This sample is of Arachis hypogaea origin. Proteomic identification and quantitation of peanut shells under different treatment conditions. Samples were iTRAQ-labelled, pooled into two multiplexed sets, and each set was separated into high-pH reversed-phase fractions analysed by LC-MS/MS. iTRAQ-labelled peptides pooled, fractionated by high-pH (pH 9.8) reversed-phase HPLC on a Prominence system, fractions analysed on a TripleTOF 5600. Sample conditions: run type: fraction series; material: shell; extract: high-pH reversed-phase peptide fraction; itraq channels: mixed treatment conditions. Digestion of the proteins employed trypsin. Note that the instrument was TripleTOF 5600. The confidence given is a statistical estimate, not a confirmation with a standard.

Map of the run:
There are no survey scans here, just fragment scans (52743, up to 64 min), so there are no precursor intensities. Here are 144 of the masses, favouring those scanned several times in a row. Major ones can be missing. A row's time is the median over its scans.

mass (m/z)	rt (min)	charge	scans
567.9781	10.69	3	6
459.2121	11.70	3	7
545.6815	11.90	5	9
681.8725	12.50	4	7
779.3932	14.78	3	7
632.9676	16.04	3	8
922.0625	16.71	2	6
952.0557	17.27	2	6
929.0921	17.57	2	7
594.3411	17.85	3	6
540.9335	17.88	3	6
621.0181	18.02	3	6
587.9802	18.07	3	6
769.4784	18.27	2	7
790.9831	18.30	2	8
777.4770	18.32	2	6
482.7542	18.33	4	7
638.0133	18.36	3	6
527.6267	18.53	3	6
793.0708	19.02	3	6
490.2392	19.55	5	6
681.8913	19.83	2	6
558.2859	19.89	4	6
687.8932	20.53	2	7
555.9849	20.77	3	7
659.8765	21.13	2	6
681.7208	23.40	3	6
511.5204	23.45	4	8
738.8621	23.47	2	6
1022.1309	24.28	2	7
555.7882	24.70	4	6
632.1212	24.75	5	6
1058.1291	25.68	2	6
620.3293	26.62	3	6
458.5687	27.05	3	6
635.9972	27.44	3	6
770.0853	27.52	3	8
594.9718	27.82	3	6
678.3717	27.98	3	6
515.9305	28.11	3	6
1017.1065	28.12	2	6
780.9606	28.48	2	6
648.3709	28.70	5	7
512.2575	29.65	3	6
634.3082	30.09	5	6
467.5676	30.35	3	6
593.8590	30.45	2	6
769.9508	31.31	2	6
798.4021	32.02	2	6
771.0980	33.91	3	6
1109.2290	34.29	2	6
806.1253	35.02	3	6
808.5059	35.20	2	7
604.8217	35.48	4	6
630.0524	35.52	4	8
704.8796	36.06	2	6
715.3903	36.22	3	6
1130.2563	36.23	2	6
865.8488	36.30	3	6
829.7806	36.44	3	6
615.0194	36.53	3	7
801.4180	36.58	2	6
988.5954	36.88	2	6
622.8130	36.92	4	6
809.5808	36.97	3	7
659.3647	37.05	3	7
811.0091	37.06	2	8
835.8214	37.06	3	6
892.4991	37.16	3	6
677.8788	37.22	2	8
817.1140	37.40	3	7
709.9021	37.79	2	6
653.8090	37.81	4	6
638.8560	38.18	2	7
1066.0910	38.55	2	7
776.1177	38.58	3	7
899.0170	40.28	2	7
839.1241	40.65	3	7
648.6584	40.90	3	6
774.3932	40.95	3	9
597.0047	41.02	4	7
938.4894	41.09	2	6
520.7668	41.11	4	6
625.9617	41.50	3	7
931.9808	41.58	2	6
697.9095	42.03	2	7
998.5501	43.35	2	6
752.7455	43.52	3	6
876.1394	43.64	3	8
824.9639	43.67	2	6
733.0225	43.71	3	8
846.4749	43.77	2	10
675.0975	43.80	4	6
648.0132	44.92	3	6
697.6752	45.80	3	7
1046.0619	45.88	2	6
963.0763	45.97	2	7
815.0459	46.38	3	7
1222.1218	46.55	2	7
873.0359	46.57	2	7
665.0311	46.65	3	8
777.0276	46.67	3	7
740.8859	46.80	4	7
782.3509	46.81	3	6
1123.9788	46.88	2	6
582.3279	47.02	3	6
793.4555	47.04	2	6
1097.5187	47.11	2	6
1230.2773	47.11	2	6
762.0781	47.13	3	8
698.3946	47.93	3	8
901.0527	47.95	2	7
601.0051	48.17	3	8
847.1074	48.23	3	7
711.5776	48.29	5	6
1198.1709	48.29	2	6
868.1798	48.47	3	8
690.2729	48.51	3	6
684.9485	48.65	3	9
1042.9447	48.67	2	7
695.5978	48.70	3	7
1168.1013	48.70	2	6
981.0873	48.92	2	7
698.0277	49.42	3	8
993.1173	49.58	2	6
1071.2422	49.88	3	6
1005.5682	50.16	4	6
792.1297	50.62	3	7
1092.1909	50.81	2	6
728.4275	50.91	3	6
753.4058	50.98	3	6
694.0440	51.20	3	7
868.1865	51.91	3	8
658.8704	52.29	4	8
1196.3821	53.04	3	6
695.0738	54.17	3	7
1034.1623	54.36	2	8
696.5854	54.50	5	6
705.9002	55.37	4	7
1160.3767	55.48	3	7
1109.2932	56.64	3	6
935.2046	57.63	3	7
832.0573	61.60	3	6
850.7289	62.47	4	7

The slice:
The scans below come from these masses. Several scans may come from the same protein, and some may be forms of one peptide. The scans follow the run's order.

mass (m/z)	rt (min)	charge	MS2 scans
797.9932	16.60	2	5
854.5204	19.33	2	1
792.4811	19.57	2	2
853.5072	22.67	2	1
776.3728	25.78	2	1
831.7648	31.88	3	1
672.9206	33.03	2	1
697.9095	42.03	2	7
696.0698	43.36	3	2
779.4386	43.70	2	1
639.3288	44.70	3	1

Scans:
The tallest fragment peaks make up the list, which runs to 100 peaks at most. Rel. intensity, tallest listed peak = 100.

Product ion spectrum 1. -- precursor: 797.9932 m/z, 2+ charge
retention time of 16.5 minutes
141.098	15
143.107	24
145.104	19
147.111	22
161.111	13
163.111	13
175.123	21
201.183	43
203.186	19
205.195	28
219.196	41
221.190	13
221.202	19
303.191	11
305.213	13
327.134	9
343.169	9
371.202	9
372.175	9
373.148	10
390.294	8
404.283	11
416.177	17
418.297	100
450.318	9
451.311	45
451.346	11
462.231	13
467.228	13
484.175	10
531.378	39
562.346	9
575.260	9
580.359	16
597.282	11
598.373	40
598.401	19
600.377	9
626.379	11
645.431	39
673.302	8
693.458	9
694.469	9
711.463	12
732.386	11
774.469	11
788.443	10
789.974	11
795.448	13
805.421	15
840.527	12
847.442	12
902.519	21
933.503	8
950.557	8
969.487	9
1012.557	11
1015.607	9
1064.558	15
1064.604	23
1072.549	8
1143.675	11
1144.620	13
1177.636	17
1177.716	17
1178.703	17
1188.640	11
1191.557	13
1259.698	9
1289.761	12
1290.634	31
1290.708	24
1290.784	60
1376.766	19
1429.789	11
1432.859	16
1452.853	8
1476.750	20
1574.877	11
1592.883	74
Suggested sequence: [iTRAQ8plex]-IINEQLEK[iTRAQ8plex] - 0.99
From: Methylenetetrahydrofolate reductase (Ahy_A01g003736, A0A445ETR1)
Matched peaks: whole tag (305.213) | b1 (418.297) | y1 (451.311) | b2 (531.378) | y2-H2O (562.346) | y2 (580.359) | b3 (645.431) | y3 (693.458) | b4 (774.469) | b5 (902.519) | y5-NH3 (933.503) | y5 (950.557) | b6 (1015.607) | y6 (1064.604)

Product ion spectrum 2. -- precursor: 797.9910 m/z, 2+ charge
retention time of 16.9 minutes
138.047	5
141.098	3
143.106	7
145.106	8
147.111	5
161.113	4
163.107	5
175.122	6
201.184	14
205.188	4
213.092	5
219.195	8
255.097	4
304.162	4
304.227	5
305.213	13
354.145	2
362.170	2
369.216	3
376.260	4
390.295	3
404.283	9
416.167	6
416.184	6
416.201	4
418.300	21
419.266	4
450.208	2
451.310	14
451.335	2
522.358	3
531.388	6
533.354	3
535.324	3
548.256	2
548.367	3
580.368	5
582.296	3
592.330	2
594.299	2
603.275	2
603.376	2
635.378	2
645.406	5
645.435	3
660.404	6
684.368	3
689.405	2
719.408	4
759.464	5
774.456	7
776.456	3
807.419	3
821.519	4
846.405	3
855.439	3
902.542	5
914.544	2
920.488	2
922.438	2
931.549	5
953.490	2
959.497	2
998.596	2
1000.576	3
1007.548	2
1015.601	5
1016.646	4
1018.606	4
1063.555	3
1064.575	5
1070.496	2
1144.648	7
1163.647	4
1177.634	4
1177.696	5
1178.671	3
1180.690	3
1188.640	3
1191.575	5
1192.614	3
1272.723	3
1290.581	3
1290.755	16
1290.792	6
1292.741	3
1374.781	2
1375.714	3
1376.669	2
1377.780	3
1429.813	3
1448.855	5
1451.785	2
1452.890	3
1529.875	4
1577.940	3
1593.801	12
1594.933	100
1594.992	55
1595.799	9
The same precursor as scan 1 and at about the same time. The peaks in common include scan 1's b1, b2, b3, b4, b6, y1 and y2.
Suggested sequence: [iTRAQ8plex]-IINEQLEK[iTRAQ8plex] - 0.98
From: Methylenetetrahydrofolate reductase (Ahy_A01g003736, A0A445ETR1)
Matched peaks: a1 (390.295) | b1 (418.300) | y1 (451.310) | b2 (531.388) | y2 (580.368) | b3 (645.435) | b4 (774.456) | y4 (821.519) | b5 (902.542) | b6-NH3 (998.596) | b6 (1015.601) | y6 (1064.575) | b7 (1144.648) | y7 (1177.696)

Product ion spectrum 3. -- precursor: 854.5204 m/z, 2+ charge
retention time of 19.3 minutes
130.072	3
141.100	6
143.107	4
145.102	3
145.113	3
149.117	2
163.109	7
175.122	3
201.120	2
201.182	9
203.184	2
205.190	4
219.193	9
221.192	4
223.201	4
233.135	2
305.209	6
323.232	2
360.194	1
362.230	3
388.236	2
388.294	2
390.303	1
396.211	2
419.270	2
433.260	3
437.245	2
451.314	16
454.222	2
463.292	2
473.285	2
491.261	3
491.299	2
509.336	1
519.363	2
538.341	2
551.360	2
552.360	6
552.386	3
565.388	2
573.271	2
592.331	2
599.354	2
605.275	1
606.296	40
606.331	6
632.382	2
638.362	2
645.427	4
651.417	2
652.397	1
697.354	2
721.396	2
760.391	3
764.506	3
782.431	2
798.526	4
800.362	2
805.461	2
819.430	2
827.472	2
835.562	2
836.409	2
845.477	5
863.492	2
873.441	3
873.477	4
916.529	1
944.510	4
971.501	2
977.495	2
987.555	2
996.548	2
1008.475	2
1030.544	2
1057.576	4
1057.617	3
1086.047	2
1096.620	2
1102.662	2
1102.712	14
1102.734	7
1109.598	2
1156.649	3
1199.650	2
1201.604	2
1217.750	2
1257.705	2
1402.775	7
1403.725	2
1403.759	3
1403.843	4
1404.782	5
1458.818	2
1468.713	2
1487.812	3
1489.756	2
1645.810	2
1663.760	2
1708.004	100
Suggested sequence: [iTRAQ8plex]-GEDPGLALVTK[iTRAQ8plex] - 0.99
From: transaldolase (Ahy_B01g053827, A0A445ASR2)
Matched peaks: whole tag (305.209) | b1 (362.230) | y1 (451.314) | y2 (552.360) | b3 (606.296) | b5 (760.391) | y4 (764.506) | y5 (835.562) | b6 (873.477) | b7 (944.510) | b8 (1057.576) | y8 (1102.712) | b9 (1156.649) | y9 (1217.750) | b10 (1257.705) | precursor (1708.004)

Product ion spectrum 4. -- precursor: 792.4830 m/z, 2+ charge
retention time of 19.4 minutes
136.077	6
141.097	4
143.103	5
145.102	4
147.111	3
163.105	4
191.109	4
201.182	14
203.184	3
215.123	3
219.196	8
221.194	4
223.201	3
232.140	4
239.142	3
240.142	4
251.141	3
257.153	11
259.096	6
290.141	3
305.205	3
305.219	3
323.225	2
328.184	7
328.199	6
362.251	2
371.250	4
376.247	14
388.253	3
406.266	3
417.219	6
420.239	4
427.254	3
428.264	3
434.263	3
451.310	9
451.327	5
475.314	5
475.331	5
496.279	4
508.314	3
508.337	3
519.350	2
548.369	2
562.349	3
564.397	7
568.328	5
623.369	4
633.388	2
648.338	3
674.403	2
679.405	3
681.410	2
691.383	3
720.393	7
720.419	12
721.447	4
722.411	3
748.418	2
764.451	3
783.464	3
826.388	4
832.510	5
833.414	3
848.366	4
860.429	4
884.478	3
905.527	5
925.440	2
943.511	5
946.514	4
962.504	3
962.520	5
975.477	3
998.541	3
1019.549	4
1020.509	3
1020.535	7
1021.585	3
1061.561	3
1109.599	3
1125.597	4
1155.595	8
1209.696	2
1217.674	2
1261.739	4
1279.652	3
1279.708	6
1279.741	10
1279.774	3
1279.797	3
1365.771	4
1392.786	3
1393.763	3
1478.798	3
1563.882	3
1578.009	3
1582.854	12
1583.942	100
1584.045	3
Suggested sequence: [iTRAQ8plex]-AVSETLDLK[iTRAQ8plex] - 0.90
From: Dynamin-type G domain-containing protein (Ahy_A03g012897, A0A445DUF4)
Matched peaks: b1 (376.247) | y4-NH3²⁺ (388.253) | y1 (451.310) | b2 (475.314) | b3 (562.349) | y2 (564.397) | b4 (691.383) | precursor-H2O²⁺ (783.464) | b6 (905.527) | b7 (1020.535) | precursor (1583.942)

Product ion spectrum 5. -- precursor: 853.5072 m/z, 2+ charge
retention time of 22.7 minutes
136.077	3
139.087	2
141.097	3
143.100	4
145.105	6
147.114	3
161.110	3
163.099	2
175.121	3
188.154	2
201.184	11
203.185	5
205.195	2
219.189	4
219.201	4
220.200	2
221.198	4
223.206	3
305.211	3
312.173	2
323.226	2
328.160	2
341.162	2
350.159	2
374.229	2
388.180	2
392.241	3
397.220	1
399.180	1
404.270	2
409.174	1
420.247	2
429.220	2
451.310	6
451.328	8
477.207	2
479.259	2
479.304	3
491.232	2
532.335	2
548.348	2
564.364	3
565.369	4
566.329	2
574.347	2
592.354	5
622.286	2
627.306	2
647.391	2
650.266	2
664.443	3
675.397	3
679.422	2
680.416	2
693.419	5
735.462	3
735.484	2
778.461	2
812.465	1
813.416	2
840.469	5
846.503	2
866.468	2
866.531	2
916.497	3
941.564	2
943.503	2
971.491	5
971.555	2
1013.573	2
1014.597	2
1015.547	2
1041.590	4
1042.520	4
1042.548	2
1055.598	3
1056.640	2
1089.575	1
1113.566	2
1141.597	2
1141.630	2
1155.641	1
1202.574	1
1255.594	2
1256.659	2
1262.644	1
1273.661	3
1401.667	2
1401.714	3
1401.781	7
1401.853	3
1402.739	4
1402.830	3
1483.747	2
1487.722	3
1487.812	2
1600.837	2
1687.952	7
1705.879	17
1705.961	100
Suggested sequence: [iTRAQ8plex]-SSLTFMAVNK[iTRAQ8plex] - 0.90
From: Methylenetetrahydrofolate reductase (Ahy_A01g003736, A0A445ETR1)
Matched peaks: whole tag (305.211) | b1 (392.241) | y1 (451.310) | a3 (564.364) | y2 (565.369) | b3-H2O (574.347) | b3 (592.354) | y3-NH3 (647.391) | b4-H2O (675.397) | b4 (693.419) | y4 (735.462) | b5 (840.469) | y6 (1013.573) | b7 (1042.548) | b8 (1141.630) | precursor (1705.961)

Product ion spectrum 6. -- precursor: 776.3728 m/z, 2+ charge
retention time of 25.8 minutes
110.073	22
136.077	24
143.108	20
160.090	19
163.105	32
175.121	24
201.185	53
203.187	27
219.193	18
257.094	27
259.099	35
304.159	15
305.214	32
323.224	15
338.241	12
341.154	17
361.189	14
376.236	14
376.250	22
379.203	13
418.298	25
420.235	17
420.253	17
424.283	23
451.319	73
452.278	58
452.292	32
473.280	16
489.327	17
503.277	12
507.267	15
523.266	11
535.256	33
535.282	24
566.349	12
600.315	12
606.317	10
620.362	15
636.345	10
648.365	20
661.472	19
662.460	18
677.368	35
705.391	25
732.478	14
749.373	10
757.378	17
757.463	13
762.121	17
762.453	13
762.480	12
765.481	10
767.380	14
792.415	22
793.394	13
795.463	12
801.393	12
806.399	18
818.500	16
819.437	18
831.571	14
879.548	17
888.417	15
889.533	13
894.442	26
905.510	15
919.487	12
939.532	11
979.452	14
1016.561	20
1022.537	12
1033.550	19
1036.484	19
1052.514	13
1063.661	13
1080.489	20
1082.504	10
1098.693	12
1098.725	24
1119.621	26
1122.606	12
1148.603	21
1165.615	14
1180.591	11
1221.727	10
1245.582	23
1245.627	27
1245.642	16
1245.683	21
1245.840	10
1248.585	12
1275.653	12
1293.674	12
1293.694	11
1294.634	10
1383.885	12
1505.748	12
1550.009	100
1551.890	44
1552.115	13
Suggested sequence: unknown

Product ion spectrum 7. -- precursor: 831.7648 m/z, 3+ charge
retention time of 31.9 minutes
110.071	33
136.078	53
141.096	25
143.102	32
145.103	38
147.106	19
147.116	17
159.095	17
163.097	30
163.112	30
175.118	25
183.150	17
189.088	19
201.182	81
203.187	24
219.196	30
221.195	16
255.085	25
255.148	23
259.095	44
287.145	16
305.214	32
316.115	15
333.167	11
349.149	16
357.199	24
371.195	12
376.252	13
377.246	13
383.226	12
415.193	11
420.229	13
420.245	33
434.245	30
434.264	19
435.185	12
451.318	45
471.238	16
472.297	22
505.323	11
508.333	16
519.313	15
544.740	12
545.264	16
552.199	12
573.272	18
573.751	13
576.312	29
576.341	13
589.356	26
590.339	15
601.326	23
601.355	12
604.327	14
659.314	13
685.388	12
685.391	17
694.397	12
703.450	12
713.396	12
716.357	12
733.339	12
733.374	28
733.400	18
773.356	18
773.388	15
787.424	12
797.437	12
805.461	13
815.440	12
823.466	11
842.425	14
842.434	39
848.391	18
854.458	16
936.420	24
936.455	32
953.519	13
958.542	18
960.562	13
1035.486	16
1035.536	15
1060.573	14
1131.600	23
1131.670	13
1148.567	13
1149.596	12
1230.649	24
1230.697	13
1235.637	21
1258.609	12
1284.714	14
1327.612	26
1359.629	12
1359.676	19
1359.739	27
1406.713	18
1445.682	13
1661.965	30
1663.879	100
Suggested sequence: [iTRAQ8plex]-DVGHEMDGLSIVYGDESLPR - 0.99
From: Transcription elongation factor spt6 (Ahy_B06g083641, A0A444YQ51)
Matched peaks: immonium H (110.071) | immonium Y (136.078) | y1 (175.118) | y2-NH3 (255.148) | whole tag (305.214) | b4²⁺ (357.199) | b1 (420.245) | y4 (472.297) | b2 (519.313) | b8²⁺ (573.272) | b3 (576.341) | y5 (601.326) | b4 (713.396) | y6 (716.357) | y7 (773.388) | b5 (842.434) | y8 (936.455) | y9 (1035.536) | y10-NH3 (1131.600) | y11 (1235.637) | b9 (1258.609) | b10-H2O (1327.612)

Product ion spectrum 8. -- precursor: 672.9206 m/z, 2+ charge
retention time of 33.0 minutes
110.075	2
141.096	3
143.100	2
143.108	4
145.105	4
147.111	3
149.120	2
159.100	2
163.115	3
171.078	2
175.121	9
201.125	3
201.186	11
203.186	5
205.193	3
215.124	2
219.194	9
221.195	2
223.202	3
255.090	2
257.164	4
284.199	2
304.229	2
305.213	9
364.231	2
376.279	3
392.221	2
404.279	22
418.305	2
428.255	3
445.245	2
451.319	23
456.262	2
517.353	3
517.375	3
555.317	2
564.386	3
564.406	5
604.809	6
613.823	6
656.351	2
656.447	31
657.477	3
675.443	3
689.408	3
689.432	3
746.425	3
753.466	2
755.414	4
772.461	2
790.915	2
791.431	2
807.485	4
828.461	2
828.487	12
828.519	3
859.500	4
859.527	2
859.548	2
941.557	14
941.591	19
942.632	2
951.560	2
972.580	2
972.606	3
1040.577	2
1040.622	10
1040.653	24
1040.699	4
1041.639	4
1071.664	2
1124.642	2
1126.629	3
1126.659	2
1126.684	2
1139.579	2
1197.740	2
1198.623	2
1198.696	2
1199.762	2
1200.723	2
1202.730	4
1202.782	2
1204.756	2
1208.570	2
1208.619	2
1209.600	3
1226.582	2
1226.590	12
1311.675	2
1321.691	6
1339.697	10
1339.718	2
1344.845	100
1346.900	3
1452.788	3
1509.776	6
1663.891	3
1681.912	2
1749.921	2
Suggested sequence: [iTRAQ8plex]-VLGDGLLVVR - 0.99
From: peptidylprolyl isomerase (Ahy_B08g089978, A0A444XZ95)
Matched peaks: y1 (175.121) | y2-NH3 (257.164) | internal-GLL (284.199) | whole tag (305.213) | a1 (376.279) | b1 (404.279) | b2 (517.375) | y6 (656.447) | b4 (689.408) | b5 (746.425) | y7-H2O (753.466) | y8 (828.487) | b6 (859.527) | y9 (941.591) | b7 (972.606) | b8 (1071.664)

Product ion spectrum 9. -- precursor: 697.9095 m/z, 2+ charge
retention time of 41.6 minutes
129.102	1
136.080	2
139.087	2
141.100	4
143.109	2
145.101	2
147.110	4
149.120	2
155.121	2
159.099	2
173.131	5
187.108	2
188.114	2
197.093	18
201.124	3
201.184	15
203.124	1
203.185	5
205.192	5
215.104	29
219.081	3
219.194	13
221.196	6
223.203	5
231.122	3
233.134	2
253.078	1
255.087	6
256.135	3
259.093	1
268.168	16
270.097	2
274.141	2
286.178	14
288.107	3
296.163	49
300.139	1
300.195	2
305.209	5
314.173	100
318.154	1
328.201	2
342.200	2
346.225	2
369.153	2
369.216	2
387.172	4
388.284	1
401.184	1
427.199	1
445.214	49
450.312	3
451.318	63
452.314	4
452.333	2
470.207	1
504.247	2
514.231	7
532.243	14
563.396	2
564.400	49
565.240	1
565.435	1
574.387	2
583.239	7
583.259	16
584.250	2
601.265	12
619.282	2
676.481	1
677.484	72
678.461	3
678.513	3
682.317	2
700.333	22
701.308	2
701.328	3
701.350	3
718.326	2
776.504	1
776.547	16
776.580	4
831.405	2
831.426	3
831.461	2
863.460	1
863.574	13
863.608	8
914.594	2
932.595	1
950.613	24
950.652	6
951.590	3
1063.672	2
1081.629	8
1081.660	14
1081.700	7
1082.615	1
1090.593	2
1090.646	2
Suggested sequence: [Acetyl]-ATVMSSVLLK[iTRAQ8plex] - 0.99
From: Steroid 5-alpha-reductase (DS421_19g662210, A0A6B9VCW3)
Matched peaks: a2 (187.108) | b2-H2O (197.093) | internal-TV (201.124) | b2 (215.104) | internal-MS (219.081) | internal-SSV (274.141) | a3 (286.178) | b3-H2O (296.163) | b3 (314.173) | b4-H2O (427.199) | b4 (445.214) | y1 (451.318) | a5 (504.247) | b5-H2O (514.231) | b5 (532.243) | y2 (564.400) | b6-H2O (601.265) | b6 (619.282) | y3 (677.484) | b7-H2O (700.333) | y4 (776.547) | b8 (831.426) | y5 (863.574) | y6-H2O (932.595) | y6 (950.613) | y7 (1081.660)

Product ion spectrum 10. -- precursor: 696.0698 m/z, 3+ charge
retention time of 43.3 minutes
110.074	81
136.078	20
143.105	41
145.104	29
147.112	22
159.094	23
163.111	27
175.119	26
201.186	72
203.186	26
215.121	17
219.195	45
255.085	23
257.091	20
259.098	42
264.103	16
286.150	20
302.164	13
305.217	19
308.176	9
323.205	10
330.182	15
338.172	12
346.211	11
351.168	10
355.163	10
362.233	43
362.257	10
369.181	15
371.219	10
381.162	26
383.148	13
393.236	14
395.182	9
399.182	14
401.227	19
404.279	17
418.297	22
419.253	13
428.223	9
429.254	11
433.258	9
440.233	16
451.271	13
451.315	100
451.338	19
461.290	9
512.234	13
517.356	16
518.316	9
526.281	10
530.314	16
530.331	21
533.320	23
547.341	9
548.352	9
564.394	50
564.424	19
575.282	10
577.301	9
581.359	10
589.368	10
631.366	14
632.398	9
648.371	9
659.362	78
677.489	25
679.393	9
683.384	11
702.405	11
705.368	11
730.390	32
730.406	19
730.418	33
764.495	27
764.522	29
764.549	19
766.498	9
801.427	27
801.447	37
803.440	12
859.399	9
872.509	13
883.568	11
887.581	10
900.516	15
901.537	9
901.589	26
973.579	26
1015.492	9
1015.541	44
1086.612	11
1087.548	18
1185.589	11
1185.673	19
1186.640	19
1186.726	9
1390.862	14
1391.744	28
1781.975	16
Suggested sequence: [iTRAQ8plex]-GPAEAAVDAVHSLLK[iTRAQ8plex] - 0.99
From: Dynamin-type G domain-containing protein (Ahy_A03g012897, A0A445DUF4)
Matched peaks: immonium H (110.074) | b1 (362.233) | internal-PAEA (369.181) | internal-HSLL (451.271) | y1 (451.315) | b3 (530.331) | y2 (564.394) | b4 (659.362) | y3 (677.489) | b12²⁺ (705.368) | b5 (730.406) | y4 (764.522) | b6 (801.447) | y5-H2O (883.568) | b7 (900.516) | y5 (901.589) | b8 (1015.541) | y8 (1186.726) | b12-H2O (1391.744)

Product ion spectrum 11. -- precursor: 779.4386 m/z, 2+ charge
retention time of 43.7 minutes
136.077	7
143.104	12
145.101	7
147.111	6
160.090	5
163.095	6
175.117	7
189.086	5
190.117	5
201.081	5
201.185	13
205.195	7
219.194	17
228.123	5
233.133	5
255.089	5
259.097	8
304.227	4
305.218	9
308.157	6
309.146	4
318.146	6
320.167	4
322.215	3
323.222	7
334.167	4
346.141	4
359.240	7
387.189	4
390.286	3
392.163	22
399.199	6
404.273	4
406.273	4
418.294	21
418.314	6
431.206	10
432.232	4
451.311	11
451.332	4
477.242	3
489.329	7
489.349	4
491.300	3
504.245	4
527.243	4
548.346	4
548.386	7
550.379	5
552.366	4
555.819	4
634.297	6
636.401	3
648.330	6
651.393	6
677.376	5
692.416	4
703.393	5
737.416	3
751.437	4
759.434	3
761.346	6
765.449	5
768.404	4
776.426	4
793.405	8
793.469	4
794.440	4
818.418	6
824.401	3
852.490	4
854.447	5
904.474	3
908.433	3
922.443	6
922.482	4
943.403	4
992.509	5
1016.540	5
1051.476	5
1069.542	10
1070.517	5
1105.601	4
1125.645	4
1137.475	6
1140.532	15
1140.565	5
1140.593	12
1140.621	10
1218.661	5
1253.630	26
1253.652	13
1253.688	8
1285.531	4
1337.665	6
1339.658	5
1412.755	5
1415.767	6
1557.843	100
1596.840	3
Suggested sequence: [iTRAQ8plex]-LAFESFAEAIR - 0.90
From: Probable UDP-N-acetylglucosamine--peptide N-acetylglucosaminyltransferase SPINDLY (Ahy_A02g005649, A0A445E7U7)
Matched peaks: y1 (175.117) | y3 (359.240) | b1 (418.294) | b2 (489.329) | b3 (636.401) | b4 (765.449) | y7 (793.405) | b5 (852.490) | y9 (1069.542) | y10 (1140.565)

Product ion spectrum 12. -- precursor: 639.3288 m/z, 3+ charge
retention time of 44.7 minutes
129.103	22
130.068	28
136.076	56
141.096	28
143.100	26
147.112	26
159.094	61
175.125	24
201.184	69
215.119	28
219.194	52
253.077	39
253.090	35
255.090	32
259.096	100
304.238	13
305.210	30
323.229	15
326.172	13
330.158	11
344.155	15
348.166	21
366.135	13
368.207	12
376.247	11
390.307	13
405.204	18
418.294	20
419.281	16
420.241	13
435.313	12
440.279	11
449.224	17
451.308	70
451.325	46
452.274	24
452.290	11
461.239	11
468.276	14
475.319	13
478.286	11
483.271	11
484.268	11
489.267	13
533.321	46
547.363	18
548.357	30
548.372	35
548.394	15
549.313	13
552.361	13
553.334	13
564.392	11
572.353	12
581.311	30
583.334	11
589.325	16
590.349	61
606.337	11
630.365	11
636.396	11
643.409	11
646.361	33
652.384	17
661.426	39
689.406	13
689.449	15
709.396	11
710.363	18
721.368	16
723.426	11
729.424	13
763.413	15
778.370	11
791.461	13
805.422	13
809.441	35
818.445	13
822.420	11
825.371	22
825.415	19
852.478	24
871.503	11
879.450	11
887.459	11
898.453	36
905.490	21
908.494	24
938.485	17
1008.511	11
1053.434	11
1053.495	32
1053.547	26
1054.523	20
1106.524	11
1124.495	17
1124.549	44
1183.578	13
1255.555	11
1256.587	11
Suggested sequence: [iTRAQ8plex]-N[Deamidated]SVDTWVYPNLFR - 0.70
From: 4-alpha-glucanotransferase (Ahy_B06g083622, A0A444YQ95), if the peptide is right
Matched peaks: immonium Y (136.076) | immonium W (159.094) | whole tag (305.210) | b1 (420.241) | b2-H2O (489.267) | y4 (549.313) | b3-NH3 (589.325) | b3 (606.337) | y5 (646.361) | b4 (721.368) | y6 (809.441) | b5 (822.420) | y7 (908.494) | b6 (1008.511)

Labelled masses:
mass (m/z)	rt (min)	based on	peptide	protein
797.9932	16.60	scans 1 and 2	[iTRAQ8plex]-IINEQLEK[iTRAQ8plex]	Methylenetetrahydrofolate reductase (A0A445ETR1)
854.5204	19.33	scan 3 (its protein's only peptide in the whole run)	[iTRAQ8plex]-GEDPGLALVTK[iTRAQ8plex]	transaldolase (A0A445ASR2) (rests on one peptide)
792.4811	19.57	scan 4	[iTRAQ8plex]-AVSETLDLK[iTRAQ8plex]	Dynamin-type G domain-containing protein (A0A445DUF4)
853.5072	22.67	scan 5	[iTRAQ8plex]-SSLTFMAVNK[iTRAQ8plex]	Methylenetetrahydrofolate reductase (A0A445ETR1)
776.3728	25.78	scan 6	unlabelled	-
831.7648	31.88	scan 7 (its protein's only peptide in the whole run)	[iTRAQ8plex]-DVGHEMDGLSIVYGDESLPR	Transcription elongation factor spt6 (A0A444YQ51) (rests on one peptide)
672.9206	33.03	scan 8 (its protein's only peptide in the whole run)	[iTRAQ8plex]-VLGDGLLVVR	peptidylprolyl isomerase (A0A444XZ95) (rests on one peptide)
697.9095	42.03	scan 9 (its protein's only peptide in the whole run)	[Acetyl]-ATVMSSVLLK[iTRAQ8plex]	Steroid 5-alpha-reductase (A0A6B9VCW3) (rests on one peptide)
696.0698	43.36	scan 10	[iTRAQ8plex]-GPAEAAVDAVHSLLK[iTRAQ8plex]	Dynamin-type G domain-containing protein (A0A445DUF4)
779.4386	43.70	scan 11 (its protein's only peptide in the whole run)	[iTRAQ8plex]-LAFESFAEAIR	Probable UDP-N-acetylglucosamine--peptide N-acetylglucosaminyltransferase SPINDLY (A0A445E7U7) (rests on one peptide)
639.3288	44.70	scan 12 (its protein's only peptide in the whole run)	[iTRAQ8plex]-N[Deamidated]SVDTWVYPNLFR (uncertain)	4-alpha-glucanotransferase (A0A444YQ95), if the peptide is right (rests on one peptide)

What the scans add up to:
- Scans 1, 2 and 5: 2 peptides of Methylenetetrahydrofolate reductase (Ahy_A01g003736, A0A445ETR1). These scans cover residues 425-432 and 492-501 of its 596 residues.
- Scans 4 and 10: 2 peptides of Dynamin-type G domain-containing protein (Ahy_A03g012897, A0A445DUF4). These scans cover residues 420-434 and 440-448 of its 627 residues.